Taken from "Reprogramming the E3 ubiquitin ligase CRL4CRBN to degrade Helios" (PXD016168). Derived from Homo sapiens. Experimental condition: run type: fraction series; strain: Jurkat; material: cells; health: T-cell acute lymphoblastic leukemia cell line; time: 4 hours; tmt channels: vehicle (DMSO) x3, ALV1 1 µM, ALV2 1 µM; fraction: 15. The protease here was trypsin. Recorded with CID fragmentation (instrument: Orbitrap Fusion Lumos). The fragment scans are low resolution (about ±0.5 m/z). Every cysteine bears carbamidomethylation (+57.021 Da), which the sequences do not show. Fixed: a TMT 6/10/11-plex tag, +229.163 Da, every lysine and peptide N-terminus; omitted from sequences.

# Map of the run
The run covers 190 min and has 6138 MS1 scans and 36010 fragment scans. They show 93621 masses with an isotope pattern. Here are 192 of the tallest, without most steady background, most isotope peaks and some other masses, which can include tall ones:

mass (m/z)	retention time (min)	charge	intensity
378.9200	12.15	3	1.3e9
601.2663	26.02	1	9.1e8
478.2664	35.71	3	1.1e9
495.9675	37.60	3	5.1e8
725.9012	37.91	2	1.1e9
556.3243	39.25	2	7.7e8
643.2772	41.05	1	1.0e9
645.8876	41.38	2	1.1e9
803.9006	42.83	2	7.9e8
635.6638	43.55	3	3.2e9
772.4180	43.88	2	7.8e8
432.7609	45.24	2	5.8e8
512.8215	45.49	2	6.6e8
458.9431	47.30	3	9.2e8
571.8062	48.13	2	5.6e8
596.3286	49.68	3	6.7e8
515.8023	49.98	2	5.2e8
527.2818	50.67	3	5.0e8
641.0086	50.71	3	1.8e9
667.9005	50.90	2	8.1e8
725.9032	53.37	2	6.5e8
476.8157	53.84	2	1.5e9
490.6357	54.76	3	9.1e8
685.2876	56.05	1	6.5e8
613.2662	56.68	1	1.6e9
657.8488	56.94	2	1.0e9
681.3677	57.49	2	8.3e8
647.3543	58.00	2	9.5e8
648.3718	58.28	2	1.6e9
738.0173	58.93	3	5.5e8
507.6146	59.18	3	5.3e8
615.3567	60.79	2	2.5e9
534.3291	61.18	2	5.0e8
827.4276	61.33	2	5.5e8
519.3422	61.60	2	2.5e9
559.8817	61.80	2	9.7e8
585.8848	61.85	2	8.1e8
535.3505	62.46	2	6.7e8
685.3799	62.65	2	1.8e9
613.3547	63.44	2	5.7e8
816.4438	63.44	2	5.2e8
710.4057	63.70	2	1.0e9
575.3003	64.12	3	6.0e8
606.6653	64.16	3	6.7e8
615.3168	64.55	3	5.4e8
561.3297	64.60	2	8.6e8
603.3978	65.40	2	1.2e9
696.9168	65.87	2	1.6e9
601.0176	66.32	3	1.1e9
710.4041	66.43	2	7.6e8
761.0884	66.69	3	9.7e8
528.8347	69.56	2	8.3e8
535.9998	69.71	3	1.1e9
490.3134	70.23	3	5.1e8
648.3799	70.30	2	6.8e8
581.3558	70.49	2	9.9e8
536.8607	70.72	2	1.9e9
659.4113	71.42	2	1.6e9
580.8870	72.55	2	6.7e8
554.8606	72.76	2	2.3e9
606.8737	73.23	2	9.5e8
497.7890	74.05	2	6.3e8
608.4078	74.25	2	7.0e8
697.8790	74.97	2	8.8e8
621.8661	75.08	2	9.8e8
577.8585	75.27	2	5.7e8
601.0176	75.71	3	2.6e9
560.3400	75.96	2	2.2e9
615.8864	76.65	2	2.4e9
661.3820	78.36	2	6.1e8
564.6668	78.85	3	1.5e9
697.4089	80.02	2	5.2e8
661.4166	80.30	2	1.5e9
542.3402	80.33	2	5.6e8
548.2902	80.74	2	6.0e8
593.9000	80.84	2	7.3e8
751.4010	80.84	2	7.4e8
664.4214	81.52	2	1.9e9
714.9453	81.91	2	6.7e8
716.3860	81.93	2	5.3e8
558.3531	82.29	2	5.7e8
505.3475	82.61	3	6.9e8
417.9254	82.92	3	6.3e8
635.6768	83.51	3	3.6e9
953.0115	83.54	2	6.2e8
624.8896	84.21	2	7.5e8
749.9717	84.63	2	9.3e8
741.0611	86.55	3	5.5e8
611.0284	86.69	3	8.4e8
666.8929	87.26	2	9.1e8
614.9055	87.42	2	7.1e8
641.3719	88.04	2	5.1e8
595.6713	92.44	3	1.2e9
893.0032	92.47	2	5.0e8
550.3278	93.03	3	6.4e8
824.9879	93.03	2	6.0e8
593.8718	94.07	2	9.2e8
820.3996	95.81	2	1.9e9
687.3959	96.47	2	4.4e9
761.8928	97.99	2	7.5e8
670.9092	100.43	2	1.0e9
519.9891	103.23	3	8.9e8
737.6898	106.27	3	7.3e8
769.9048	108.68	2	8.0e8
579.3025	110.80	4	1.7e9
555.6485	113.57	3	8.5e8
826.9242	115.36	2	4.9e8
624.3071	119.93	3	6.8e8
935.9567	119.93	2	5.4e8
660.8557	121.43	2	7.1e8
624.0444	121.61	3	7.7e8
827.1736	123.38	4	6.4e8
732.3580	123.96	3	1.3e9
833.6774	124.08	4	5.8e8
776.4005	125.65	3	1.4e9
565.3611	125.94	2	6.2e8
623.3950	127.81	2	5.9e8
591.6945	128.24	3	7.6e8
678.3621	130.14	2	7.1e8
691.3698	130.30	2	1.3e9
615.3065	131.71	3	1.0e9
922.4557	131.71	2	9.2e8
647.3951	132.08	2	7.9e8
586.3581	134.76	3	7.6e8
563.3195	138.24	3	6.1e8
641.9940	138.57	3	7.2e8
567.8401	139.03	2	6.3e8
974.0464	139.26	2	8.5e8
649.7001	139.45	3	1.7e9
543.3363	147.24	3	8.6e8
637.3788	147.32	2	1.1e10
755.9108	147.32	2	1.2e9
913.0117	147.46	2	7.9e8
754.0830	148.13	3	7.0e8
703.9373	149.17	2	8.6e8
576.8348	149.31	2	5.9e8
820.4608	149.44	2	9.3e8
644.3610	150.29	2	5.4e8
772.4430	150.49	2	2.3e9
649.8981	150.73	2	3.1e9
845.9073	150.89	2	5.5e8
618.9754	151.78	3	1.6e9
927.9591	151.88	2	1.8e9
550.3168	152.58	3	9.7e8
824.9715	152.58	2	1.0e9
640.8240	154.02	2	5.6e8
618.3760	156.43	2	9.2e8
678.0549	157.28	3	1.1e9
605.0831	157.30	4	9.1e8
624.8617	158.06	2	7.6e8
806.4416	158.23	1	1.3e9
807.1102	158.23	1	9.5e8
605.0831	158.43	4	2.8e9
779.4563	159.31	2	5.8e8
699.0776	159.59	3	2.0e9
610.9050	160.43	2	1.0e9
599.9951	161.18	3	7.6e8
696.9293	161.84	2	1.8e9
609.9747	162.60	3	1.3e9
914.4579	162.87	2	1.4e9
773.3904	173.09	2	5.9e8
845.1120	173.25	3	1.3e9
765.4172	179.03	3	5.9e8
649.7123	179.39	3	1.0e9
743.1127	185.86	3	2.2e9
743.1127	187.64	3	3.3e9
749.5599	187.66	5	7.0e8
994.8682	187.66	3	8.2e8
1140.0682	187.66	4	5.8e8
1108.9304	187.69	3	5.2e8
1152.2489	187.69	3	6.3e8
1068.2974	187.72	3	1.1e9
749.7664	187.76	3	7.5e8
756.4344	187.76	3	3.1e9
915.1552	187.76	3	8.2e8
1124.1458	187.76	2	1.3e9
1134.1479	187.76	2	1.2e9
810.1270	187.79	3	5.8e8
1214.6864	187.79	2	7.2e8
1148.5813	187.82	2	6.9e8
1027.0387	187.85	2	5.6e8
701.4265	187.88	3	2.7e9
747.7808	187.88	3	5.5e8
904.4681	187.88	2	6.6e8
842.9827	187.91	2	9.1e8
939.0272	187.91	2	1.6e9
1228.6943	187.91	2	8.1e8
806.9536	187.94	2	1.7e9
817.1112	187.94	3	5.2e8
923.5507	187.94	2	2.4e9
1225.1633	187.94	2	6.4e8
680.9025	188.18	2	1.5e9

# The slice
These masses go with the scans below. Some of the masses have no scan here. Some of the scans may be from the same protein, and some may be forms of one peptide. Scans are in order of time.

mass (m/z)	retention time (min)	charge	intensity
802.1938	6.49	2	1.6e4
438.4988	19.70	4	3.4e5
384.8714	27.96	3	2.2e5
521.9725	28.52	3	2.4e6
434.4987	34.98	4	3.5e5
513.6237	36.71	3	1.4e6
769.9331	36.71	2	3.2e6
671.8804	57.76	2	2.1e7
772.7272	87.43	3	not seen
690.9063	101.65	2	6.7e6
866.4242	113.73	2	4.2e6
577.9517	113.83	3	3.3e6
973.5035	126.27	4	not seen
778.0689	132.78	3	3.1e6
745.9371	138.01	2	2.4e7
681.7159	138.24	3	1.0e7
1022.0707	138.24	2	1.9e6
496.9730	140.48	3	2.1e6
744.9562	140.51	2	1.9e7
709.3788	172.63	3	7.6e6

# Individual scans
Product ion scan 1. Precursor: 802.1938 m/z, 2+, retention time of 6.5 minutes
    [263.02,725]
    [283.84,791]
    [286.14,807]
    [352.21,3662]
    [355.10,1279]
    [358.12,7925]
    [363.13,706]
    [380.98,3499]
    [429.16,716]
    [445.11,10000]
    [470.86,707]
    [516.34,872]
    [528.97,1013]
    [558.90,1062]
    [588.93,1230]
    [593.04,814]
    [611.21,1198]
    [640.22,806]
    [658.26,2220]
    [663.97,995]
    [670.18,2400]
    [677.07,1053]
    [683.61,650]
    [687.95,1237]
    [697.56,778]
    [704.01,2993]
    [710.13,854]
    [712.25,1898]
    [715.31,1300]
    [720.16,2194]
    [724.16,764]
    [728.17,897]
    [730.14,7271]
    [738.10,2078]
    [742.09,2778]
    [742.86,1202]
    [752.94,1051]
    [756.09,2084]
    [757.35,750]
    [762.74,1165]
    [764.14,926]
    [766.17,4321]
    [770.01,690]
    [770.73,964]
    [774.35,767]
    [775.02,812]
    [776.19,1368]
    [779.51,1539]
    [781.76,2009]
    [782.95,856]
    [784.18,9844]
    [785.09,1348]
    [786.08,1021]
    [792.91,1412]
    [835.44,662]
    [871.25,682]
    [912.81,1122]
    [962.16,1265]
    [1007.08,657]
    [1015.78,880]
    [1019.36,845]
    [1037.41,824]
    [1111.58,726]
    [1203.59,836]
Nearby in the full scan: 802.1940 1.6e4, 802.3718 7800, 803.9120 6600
Peak assignments: no ion series assigned
Best match: none found

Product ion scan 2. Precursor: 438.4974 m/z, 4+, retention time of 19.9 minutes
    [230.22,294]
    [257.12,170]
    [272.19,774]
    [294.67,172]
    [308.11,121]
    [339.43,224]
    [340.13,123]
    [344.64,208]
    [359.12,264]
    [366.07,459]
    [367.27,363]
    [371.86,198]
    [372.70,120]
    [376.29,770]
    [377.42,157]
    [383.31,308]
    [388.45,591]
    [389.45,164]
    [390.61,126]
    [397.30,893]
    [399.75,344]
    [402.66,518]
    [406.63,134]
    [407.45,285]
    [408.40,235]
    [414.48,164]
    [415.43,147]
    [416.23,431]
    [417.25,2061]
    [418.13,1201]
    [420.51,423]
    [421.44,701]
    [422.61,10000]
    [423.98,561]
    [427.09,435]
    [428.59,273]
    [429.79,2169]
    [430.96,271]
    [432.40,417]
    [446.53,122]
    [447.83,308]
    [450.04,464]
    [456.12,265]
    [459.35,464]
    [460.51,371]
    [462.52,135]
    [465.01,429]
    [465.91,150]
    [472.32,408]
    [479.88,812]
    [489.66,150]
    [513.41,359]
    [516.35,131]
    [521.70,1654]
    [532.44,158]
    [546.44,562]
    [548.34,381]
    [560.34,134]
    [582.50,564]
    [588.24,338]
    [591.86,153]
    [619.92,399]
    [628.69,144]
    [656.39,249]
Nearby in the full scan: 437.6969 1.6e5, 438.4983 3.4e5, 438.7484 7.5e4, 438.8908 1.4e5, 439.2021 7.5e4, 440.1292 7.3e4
Peak assignments: 376.29 y1 +K | 513.41 y2 +H | 479.88 y6²⁺ | 472.32 b2 +EL | 656.39 b4 +PS | 397.30 b5²⁺ +H | 377.42 y1 isotope
Best match: ELPSHVQAM[Oxidation]HK, confident, 99%

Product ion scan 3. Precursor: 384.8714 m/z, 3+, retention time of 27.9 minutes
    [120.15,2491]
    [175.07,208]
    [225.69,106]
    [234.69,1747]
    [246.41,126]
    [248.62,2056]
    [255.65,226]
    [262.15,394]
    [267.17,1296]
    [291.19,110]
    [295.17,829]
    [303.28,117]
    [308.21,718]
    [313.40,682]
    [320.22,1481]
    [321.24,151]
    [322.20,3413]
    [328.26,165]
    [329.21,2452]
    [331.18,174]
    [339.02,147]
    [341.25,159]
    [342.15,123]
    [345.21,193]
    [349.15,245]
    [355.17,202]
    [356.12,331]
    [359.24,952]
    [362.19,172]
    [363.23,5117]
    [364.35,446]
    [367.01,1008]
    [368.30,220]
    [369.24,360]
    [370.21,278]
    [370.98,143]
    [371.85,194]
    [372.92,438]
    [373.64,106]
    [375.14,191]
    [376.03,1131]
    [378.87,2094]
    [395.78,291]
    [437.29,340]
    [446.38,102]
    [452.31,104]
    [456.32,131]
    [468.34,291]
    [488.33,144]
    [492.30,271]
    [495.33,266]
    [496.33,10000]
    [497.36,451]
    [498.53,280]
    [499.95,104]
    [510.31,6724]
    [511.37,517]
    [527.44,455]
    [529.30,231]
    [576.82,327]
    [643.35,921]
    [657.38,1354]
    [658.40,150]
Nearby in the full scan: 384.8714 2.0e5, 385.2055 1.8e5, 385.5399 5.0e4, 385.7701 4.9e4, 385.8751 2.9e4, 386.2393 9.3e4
Peak assignments: 175.07 y1 +R | 262.15 y2 +S | 363.23 y3 +T | 510.31 y4 +F | 255.65 y4²⁺ | 657.38 y5 +F | 329.21 y5²⁺ | 359.24 b1 +E | 496.33 b2 +H | 248.62 b2²⁺ | 643.35 b3 +F | 322.20 b3²⁺ | 395.78 b4²⁺ +F | 492.30 y4-H2O | 320.22 y5-H2O²⁺ | 468.34 a2 | 378.87 p-H2O³⁺ | 120.15 Imm-F | 364.35 y3 isotope | 497.36 b2 isotope | 511.37 y4 isotope | 658.40 y5 isotope
Best match: EHFFTSR, confident, 99%

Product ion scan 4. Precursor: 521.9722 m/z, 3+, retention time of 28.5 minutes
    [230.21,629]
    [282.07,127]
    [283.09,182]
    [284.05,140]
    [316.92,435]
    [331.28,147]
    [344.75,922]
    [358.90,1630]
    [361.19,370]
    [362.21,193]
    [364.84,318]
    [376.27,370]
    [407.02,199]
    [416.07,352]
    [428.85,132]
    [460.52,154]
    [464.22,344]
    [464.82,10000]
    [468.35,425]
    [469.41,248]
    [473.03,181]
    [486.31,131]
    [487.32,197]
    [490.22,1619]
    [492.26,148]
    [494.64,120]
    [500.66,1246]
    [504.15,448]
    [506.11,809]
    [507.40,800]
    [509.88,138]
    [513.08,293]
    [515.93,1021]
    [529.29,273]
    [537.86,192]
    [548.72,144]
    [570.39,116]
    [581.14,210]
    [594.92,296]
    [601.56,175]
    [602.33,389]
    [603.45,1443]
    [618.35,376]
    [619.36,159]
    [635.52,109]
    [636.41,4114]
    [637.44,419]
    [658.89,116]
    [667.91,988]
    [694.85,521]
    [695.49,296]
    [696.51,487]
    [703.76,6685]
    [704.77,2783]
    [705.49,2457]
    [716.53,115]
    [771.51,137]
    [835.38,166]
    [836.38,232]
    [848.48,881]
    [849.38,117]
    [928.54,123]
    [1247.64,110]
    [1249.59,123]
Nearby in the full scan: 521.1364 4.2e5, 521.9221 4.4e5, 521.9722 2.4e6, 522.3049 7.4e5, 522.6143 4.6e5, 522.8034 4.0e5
Peak assignments: 507.40 y2 +MK | 636.41 y3 +E | 848.48 y5 +PD | 603.45 y6²⁺ +K | 358.90 b2²⁺ +EK | 928.54 b4 +PD | 464.82 b4²⁺ | 529.29 b5²⁺ +E | 618.35 y3-H2O | 515.93 p-H2O³⁺ | 619.36 y3-H2O isotope | 637.44 y3 isotope | 849.38 y5 isotope
Best match: EKPDEMK, confident, 99%

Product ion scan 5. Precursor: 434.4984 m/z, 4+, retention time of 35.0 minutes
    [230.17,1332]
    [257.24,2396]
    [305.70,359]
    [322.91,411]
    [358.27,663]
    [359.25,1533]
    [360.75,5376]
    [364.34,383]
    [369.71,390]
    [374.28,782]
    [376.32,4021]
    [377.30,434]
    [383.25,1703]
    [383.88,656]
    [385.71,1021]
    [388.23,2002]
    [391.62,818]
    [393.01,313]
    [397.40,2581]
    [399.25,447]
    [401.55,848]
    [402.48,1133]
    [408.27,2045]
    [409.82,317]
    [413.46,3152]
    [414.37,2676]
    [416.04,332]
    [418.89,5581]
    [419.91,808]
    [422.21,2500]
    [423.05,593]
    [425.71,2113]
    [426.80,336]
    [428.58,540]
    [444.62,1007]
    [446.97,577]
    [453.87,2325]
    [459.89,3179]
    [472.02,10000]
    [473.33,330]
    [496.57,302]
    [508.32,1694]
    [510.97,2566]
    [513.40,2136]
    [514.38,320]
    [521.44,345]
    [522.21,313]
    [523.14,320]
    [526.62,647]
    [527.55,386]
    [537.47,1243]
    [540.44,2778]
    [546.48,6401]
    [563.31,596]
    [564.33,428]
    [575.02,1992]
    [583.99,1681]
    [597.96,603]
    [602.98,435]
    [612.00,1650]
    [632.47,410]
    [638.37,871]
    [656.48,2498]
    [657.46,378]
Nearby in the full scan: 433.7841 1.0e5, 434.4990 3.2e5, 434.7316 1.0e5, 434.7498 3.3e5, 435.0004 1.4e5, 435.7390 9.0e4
Compared with scan 2, this peptide measures about 16.00 Da lighter. Shared peaks include that scan's b4, b5²⁺, y1 and y2. Shifted by that mass, divided by the ion's charge: that scan's y6²⁺ to 472.02.
Peak assignments: 376.32 y1 +K | 513.40 y2 +H | 257.24 y2²⁺ | 472.02 y6²⁺ | 540.44 y7²⁺ +H | 360.75 y7³⁺ | 583.99 y8²⁺ +S | 632.47 y9²⁺ +P | 459.89 y10³⁺ +L | 359.25 b1 +E | 656.48 b4 +LPS | 397.40 b5²⁺ +H | 510.97 b7²⁺ +VQ | 546.48 b8²⁺ +A | 612.00 b9²⁺ +M | 638.37 b4-H2O | 388.23 b5-H2O²⁺ | 537.47 b8-H2O²⁺ | 422.21 y5²⁺ or y9³⁺ | 377.30 y1 isotope | 514.38 y2 isotope | 657.46 b4 isotope
Best match: ELPSHVQAMHK, confident, 99%

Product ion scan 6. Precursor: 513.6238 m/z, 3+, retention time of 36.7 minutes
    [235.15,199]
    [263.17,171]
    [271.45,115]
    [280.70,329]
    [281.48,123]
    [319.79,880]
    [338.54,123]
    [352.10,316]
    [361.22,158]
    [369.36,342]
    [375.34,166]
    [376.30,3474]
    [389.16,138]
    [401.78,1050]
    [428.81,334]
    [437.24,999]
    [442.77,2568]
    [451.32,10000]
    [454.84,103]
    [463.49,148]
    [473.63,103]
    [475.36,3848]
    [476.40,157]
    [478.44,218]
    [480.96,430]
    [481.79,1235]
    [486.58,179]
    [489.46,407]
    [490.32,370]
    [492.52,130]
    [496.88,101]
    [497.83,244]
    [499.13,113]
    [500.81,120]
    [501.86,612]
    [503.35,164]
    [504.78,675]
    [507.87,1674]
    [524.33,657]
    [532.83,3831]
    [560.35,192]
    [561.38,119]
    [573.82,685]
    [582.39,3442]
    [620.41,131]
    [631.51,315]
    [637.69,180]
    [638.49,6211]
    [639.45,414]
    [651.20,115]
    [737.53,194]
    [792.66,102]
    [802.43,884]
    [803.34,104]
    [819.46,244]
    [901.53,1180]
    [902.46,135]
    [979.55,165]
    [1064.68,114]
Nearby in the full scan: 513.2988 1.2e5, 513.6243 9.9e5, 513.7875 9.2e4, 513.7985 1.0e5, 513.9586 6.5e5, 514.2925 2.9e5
Peak assignments: 376.30 y1 +K | 475.36 y2 +V | 489.46 b7²⁺ | 532.83 b8²⁺ +S | 582.39 b9²⁺ +V | 507.87 p-H2O³⁺ | 476.40 y2 isotope
Best match: NFSPSTNSVK, confident, 99%

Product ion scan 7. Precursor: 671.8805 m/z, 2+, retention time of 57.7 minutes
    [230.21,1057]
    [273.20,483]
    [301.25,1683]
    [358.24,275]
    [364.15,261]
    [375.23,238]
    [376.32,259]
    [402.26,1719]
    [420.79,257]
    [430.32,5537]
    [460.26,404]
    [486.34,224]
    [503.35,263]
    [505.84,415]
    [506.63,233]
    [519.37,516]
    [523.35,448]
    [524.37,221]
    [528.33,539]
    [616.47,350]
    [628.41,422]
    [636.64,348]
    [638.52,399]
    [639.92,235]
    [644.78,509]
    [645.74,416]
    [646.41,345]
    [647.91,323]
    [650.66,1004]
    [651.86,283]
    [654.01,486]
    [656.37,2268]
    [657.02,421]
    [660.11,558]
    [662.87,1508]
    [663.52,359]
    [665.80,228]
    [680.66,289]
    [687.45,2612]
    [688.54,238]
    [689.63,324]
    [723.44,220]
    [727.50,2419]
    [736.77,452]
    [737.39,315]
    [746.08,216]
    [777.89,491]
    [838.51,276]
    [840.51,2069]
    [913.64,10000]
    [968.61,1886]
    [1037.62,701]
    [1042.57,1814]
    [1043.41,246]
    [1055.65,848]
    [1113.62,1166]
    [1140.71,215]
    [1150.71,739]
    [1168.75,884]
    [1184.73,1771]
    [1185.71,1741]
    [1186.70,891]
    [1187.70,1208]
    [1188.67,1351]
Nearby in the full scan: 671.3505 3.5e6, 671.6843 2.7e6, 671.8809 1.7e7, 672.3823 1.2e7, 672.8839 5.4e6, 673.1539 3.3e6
Peak assignments: 375.23 y3 +SLR | 503.35 y4 +Q | 616.47 y5 +L | 687.45 y6 +A | 913.64 y8 +PE | 1042.57 y9 +E | 301.25 b1 +A | 430.32 b2 +E | 656.37 b4 +PE | 727.50 b5 +A | 840.51 b6 +L | 968.61 b7 +Q | 1055.65 b8 +S | 1168.75 b9 +L | 358.24 y3-NH3 | 486.34 y4-NH3 | 638.52 b4-H2O | 1037.62 b8-H2O | 1150.71 b9-H2O | 273.20 a1 | 402.26 a2 | 628.41 a4 | 1140.71 a9 | 662.87 p-H2O²⁺ | 688.54 y6 isotope | 1043.41 y9 isotope
Best match: AEPEALQSLR, confident, 99%

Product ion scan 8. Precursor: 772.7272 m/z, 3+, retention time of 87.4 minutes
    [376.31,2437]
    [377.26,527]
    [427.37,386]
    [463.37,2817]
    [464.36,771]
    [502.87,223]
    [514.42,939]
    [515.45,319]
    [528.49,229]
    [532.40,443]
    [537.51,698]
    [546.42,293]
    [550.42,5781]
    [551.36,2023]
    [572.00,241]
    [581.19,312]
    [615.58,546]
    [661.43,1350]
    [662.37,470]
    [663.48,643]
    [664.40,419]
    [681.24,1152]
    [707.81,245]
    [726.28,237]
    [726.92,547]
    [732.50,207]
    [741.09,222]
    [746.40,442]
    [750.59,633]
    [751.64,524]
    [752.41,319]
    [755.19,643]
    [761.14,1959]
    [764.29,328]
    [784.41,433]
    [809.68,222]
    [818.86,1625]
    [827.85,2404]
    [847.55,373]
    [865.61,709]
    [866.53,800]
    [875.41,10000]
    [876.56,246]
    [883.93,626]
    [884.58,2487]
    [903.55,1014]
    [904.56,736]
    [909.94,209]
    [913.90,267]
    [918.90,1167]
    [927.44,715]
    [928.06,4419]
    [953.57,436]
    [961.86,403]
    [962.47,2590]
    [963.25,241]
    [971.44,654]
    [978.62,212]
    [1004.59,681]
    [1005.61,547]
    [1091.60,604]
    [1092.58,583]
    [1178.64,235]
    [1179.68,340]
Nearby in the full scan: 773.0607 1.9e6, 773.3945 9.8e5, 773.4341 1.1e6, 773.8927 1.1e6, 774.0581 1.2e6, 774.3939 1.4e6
Peak assignments: 463.37 y2 +SK | 550.42 y3 +S | 663.48 y4 +L | 750.59 y5 +S | 865.61 y6 +D | 978.62 y7 +L | 661.43 b4 | 903.55 b6 +IE | 1004.59 b7 +T | 1091.60 b8 +S | 1178.64 b9 +S | 827.85 b13²⁺ | 732.50 y5-H2O | 847.55 y6-H2O | 514.42 b3-H2O | 376.31 y1 or a2 | 464.36 y2 isotope | 515.45 b3-H2O isotope | 551.36 y3 isotope | 662.37 b4 isotope | 904.56 b6 isotope | 1005.61 b7 isotope
Best match: SSQEIETSSCLDSLSSK, confident, 99%

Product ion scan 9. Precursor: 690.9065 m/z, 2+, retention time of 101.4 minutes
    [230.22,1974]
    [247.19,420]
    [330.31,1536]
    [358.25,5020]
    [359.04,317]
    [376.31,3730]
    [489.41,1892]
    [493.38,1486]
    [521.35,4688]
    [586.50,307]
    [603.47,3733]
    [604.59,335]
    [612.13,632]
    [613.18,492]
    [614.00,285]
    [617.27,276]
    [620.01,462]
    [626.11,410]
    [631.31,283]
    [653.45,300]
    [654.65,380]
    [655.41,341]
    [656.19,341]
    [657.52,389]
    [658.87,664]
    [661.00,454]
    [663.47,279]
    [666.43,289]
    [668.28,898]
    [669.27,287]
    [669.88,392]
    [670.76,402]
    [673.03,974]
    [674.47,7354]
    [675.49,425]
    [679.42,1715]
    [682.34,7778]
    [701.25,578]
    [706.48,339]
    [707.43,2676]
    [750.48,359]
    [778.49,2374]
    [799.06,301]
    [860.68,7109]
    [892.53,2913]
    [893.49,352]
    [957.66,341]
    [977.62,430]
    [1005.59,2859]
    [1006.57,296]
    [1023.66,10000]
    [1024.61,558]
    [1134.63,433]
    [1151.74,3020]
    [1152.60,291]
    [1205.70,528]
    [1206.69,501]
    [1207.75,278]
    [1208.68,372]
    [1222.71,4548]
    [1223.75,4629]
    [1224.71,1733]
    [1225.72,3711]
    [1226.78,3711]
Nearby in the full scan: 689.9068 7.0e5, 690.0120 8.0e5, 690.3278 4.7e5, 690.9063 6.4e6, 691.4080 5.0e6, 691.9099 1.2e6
Peak assignments: 376.31 y1 +K | 489.41 y2 +L | 603.47 y3 +N | 674.47 y4 +A | 860.68 y5 +W | 1023.66 y6 +Y | 358.25 b1 +Q | 521.35 b2 +Y | 707.43 b3 +W | 778.49 b4 +A | 892.53 b5 +N | 1005.59 b6 +L | 586.50 y3-NH3 | 657.52 y4-NH3 | 330.31 a1 | 493.38 a2 | 679.42 a3 | 750.48 a4 | 977.62 a6 | 682.34 p-H2O²⁺ | 604.59 y3 isotope | 675.49 y4 isotope | 893.49 b5 isotope | 1024.61 y6 isotope
Best match: QYWANLK, confident, 99%

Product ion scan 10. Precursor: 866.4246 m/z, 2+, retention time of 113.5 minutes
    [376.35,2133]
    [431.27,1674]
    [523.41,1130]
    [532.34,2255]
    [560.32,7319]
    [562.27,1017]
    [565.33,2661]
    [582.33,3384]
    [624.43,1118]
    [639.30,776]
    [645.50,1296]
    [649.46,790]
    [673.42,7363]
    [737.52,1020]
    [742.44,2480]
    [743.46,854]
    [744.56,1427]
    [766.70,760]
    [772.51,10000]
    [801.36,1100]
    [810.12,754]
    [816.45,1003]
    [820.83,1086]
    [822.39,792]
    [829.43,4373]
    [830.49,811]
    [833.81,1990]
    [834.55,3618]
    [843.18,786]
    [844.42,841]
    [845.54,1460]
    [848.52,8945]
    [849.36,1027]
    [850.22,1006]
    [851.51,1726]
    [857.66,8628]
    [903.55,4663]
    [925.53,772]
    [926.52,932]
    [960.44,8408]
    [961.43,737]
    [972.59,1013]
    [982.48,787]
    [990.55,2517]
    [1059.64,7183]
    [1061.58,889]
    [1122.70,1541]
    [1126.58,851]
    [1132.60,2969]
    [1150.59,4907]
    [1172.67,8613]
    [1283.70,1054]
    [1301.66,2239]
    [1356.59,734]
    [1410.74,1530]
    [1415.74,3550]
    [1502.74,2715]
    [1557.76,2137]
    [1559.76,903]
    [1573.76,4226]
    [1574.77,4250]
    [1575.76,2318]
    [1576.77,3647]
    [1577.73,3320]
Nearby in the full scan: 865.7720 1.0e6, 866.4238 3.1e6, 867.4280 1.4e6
Peak assignments: 582.33 y4 | 742.44 y5 +C | 829.43 y6 +S | 960.44 y7 +M | 1059.64 y8 +V | 1172.67 y9 +L | 1301.66 y10 +E | 1415.74 y11 +N | 431.27 b2 +SN | 560.32 b3 +E | 673.42 b4 +L | 772.51 b5 +V | 903.55 b6 +M | 990.55 b7 +S | 1150.59 b8 +C | 1410.74 b10 +PY | 1557.76 b11 +F | 565.33 y4-NH3 | 1283.70 y10-H2O | 972.59 b7-H2O | 1132.60 b8-H2O | 532.34 a3 | 645.50 a4 | 744.56 a5 | 857.66 p-H2O²⁺ | 743.46 y5 isotope | 830.49 y6 isotope | 961.43 y7 isotope
Best match: SNELVMSCPYFR, confident, 99%

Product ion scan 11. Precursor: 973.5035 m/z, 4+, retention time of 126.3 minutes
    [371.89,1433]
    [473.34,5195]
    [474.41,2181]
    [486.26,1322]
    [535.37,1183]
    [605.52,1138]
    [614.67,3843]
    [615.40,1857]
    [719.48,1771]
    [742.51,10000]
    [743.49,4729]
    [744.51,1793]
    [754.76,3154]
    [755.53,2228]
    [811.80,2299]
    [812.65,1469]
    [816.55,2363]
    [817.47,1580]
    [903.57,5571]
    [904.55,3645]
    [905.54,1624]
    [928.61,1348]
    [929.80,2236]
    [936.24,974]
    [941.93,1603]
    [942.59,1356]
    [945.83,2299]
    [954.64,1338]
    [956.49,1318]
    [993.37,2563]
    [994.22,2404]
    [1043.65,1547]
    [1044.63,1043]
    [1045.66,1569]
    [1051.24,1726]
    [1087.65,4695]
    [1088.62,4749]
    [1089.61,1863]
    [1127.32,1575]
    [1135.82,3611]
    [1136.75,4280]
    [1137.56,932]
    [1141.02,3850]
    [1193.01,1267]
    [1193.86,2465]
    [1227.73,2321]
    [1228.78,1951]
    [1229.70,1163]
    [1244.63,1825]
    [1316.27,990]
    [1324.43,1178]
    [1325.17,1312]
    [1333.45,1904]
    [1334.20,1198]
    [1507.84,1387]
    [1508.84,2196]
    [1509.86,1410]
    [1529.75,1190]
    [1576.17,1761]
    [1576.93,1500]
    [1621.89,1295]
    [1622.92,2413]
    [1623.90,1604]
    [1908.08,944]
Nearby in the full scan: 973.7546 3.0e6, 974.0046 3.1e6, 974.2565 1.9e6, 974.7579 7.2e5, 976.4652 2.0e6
Peak assignments: 473.34 y2 +PK | 742.51 y5 +PAT | 371.89 y5²⁺ | 928.61 y7 +GE | 1227.73 y10 +PTT | 614.67 y10²⁺ | 993.37 y17²⁺ | 1043.65 y18²⁺ +T | 1135.82 y20²⁺ +PS | 1193.01 y21²⁺ +N | 816.55 b5 | 903.57 b6 +S | 1087.65 b8 +PS | 1507.84 b12 | 754.76 b12²⁺ | 1621.89 b13 +N | 474.41 y2 isotope | 743.49 y5 isotope | 817.47 b5 isotope | 904.55 b6 isotope | 1228.78 y10 isotope
Best match: SQEELSPSPPLLNPSTPQSTESQPTTGEPATPK, fairly confident, 90%

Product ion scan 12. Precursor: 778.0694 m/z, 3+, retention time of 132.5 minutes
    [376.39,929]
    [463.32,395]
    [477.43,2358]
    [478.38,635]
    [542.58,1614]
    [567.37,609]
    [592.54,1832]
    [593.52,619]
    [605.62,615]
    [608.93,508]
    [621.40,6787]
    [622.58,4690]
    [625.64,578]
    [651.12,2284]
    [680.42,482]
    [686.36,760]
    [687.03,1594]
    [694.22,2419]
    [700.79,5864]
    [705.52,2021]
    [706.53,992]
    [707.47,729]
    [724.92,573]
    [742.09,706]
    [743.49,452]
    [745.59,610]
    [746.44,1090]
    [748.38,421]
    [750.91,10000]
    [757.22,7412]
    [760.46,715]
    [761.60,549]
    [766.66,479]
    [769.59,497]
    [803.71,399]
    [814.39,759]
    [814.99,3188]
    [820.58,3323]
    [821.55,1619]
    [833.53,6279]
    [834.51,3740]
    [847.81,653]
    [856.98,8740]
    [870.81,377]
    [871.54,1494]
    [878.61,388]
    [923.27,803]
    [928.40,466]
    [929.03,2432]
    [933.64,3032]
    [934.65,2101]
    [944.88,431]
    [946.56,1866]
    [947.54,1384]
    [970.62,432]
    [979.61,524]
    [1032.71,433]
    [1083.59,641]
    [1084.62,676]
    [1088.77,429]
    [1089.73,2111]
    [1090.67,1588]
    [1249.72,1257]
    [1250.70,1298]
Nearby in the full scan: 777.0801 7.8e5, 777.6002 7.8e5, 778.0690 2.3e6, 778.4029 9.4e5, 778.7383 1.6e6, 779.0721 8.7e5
Peak assignments: 376.39 y1 +K | 477.43 y2 +T | 592.54 y3 +D | 705.52 y4 +L | 820.58 y5 +D | 933.64 y6 +I | 1032.71 y7 +V | 1089.73 y8 +G | 1249.72 y9 +C | 625.64 y9²⁺ | 694.22 y10²⁺ +H | 750.91 y11²⁺ +I | 621.40 b3 +EFD | 833.53 b5 +PD | 946.56 b6 +I | 1083.59 b7 +H | 542.58 b7²⁺ | 651.12 b9²⁺ +CG | 700.79 b10²⁺ +V | 757.22 b11²⁺ +I | 814.39 b12²⁺ +D | 593.52 y3 isotope | 706.53 y4 isotope | 821.55 y5 isotope | 834.51 b5 isotope | 934.65 y6 isotope | 947.54 b6 isotope | 1090.67 y8 isotope
Best match: EFDPDIHCGVIDLDTK, confident, 99%

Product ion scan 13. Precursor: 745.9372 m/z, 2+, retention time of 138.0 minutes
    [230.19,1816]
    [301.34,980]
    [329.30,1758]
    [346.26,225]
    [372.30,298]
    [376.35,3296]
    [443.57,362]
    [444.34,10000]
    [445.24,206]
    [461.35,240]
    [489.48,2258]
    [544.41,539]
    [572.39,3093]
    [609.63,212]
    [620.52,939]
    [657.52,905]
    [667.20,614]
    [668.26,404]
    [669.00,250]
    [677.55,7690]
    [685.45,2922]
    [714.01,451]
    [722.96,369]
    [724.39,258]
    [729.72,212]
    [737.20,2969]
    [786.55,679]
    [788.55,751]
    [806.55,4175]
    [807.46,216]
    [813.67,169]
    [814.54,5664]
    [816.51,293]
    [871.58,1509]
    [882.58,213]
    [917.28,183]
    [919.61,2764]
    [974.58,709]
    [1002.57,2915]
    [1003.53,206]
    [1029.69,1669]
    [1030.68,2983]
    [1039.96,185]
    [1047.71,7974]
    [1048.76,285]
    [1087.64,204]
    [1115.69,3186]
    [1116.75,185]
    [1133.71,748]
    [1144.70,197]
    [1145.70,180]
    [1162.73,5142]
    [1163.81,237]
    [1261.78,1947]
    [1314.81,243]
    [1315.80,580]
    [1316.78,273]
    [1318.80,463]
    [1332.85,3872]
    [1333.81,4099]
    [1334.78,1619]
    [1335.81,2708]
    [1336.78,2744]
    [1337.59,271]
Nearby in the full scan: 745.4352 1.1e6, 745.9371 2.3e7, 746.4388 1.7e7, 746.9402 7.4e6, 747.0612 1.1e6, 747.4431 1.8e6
Peak assignments: 376.35 y1 +K | 489.48 y2 +L | 620.52 y3 +M | 677.55 y4 +G | 806.55 y5 +E | 919.61 y6 +L | 1047.71 y7 +Q | 1162.73 y8 +D | 329.30 b1 +V | 444.34 b2 +D | 572.39 b3 +Q | 685.45 b4 +L | 814.54 b5 +E | 871.58 b6 +G | 1002.57 b7 +M | 1115.69 b8 +L | 788.55 y5-H2O | 1029.69 y7-H2O | 1030.68 y7-NH3 | 1144.70 y8-H2O | 301.34 a1 | 544.41 a3 | 657.52 a4 | 786.55 a5 | 974.58 a7 | 1087.64 a8 | 737.20 p-H2O²⁺ | 445.24 b2 isotope | 807.46 y5 isotope | 1003.53 b7 isotope | 1048.76 y7 isotope | 1116.75 b8 isotope | 1163.81 y8 isotope
Best match: VDQLEGMLK, confident, 99%

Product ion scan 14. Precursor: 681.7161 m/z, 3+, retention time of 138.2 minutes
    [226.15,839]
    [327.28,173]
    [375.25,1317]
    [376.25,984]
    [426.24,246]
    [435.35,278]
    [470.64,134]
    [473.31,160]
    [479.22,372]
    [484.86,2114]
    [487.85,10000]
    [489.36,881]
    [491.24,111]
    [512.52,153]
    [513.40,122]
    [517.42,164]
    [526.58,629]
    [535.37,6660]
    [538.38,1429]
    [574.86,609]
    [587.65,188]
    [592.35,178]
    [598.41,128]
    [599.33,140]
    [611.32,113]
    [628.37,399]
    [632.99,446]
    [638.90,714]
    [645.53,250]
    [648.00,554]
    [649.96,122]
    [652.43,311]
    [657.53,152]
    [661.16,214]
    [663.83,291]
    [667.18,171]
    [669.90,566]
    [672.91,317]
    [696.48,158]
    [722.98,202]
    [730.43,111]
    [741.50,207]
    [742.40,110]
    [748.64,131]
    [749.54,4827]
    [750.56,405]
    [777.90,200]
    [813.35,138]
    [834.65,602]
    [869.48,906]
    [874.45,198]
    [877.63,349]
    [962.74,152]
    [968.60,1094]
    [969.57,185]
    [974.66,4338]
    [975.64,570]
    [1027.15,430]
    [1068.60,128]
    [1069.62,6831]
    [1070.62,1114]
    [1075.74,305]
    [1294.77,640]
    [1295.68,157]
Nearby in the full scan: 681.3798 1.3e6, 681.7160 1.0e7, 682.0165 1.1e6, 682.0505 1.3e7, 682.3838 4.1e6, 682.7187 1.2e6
Peak assignments: 489.36 y2 +LK | 652.43 y3 +Y | 749.54 y4 +P | 375.25 y4²⁺ | 877.63 y5 +Q | 974.66 y6 +P | 487.85 y6²⁺ | 1075.74 y7 +T | 538.38 y7²⁺ | 869.48 b6 | 968.60 b7 +V | 484.86 b7²⁺ | 1069.62 b8 +T | 535.37 b8²⁺ | 1294.77 b10 +PQ | 648.00 b10²⁺ | 777.90 b12²⁺ +PY | 834.65 b13²⁺ +L | 574.86 b9-H2O²⁺ | 638.90 b10-H2O²⁺ | 750.56 y4 isotope | 969.57 b7 isotope | 975.64 y6 isotope | 1070.62 b8 isotope | 1295.68 b10 isotope
Best match: YAFGSNVTPQPYLK, confident, 99%

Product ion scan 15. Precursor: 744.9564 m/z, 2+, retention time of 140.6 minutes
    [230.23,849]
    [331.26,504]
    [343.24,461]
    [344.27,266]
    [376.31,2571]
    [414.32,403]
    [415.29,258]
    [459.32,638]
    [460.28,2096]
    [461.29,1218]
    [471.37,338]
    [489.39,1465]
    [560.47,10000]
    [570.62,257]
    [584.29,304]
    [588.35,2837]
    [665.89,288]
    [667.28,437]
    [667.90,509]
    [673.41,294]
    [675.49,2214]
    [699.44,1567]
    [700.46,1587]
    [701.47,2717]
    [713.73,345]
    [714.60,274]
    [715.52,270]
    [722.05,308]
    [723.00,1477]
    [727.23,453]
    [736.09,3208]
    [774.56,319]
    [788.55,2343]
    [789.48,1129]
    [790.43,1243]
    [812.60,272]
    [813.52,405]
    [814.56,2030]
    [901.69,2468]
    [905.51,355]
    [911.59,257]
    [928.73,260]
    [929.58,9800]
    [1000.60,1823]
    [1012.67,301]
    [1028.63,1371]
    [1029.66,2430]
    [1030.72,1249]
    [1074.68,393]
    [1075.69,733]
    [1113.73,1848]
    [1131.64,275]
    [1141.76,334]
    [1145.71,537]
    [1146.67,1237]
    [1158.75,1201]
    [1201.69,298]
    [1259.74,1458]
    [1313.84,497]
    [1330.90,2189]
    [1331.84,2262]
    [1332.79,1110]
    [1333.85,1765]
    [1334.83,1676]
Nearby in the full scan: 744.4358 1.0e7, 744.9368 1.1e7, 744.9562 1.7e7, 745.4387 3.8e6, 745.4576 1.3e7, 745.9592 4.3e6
Peak assignments: 376.31 y1 +K | 489.39 y2 +L | 560.47 y3 +A | 675.49 y4 +D | 788.55 y5 +L | 901.69 y6 +I | 1030.72 y7 +E | 1158.75 y8 +Q | 331.26 b1 +T | 459.32 b2 +Q | 588.35 b3 +E | 701.47 b4 +I | 814.56 b5 +L | 929.58 b6 +D | 1000.60 b7 +A | 1113.73 b8 +L | 471.37 y2-H2O | 1012.67 y7-H2O | 1141.76 y8-NH3 | 911.59 b6-H2O | 673.41 a4 | 736.09 p-H2O²⁺ | 789.48 y5 isotope
Best match: TQEILDALK, confident, 99%

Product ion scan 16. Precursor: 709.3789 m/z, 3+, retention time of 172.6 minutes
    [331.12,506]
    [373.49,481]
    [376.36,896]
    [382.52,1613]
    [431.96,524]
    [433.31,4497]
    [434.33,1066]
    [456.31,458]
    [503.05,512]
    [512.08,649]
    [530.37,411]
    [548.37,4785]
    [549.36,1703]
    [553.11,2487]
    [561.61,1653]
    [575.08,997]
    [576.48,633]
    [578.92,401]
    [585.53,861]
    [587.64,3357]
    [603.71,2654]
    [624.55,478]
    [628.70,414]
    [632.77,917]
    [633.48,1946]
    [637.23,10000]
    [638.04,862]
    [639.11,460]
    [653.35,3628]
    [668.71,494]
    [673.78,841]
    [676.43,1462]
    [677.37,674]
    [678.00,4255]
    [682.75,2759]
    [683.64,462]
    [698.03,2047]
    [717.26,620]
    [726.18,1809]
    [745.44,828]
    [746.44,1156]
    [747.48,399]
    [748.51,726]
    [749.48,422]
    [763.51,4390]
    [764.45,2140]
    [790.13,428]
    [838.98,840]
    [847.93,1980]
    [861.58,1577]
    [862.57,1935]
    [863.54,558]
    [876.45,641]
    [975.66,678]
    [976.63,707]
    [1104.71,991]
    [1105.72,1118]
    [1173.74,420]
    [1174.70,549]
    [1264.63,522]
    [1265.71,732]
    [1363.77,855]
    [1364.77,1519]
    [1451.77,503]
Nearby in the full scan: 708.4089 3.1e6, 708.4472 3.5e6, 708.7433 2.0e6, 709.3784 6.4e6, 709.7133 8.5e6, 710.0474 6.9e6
Peak assignments: 376.36 y1 +K | 433.31 y2 +G | 548.37 y3 +D | 676.43 y4 +Q | 763.51 y5 +S | 382.52 y5²⁺ | 862.57 y6 +V | 431.96 y6²⁺ | 512.08 y7²⁺ +C | 576.48 y8²⁺ +E | 1265.71 y9 +N | 633.48 y9²⁺ | 456.31 b2 +II | 585.53 b3 +E | 748.51 b4 +Y | 861.58 b5 +L | 975.66 b6 +N | 1104.71 b7 +E | 553.11 b7²⁺ | 1264.63 b8 +C | 632.77 b8²⁺ | 1363.77 b9 +V | 682.75 b9²⁺ | 726.18 b10²⁺ +S | 790.13 b11²⁺ +Q | 530.37 y3-H2O | 745.44 y5-H2O | 746.44 y5-NH3 | 434.33 y2 isotope | 549.36 y3 isotope | 677.37 y4 isotope | 747.48 y5-NH3 isotope | 749.48 b4 isotope | 764.45 y5 isotope | 863.54 y6 isotope
Best match: IIEYLNECVSQDGK, confident, 99%

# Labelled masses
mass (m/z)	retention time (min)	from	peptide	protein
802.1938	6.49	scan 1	no label	-
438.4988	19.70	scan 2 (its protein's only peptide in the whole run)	ELPSHVQAM[Oxidation]HK	SETX (rests on one peptide)
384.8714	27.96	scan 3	EHFFTSR	SIPA1L1
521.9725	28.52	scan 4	EKPDEMK	SIPA1L1
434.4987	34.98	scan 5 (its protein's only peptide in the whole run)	ELPSHVQAMHK	SETX (rests on one peptide)
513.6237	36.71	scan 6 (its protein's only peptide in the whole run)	NFSPSTNSVK	GPBP1 (rests on one peptide)
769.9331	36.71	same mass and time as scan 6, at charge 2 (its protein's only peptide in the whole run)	NFSPSTNSVK	GPBP1 (rests on one peptide)
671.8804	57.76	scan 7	AEPEALQSLR	MSL3
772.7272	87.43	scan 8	SSQEIETSSCLDSLSSK	SIPA1L1
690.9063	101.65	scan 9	QYWANLK	TADA1
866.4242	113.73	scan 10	SNELVMSCPYFR	SIPA1L1
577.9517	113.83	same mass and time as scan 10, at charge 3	SNELVMSCPYFR	SIPA1L1
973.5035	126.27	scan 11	SQEELSPSPPLLNPSTPQSTESQPTTGEPATPK	MSL3
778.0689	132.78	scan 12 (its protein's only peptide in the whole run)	EFDPDIHCGVIDLDTK	ATXN7 (rests on one peptide)
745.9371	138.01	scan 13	VDQLEGMLK	SIPA1L1
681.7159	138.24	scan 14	YAFGSNVTPQPYLK	TADA1
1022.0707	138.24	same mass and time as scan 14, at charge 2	YAFGSNVTPQPYLK	TADA1
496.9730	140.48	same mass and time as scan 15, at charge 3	TQEILDALK	RTTN
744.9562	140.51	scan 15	TQEILDALK	RTTN
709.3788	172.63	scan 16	IIEYLNECVSQDGK	RTTN

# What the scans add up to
- Scans 3, 4, 8, 10 and 13: 5 peptides of Signal-induced proliferation-associated 1-like protein 1 (SIPA1L1, O43166). These scans cover residues 96-112, 407-418, 521-527, 1595-1601 and 1741-1749 of its 1804 residues.
- Scans 7 and 11: 2 peptides of MSL complex subunit 3 (MSL3, Q8N5Y2). These scans cover residues 304-336 and 340-349 of its 521 residues.
- Scans 9 and 14: 2 peptides of Transcriptional adapter 1 (TADA1, Q96BN2). These scans cover residues 25-31 and 206-219 of its 335 residues.
- Scans 15 and 16: 2 peptides of Rotatin (RTTN, Q86VV8). These scans cover residues 877-890 and 1046-1054 of its 2226 residues.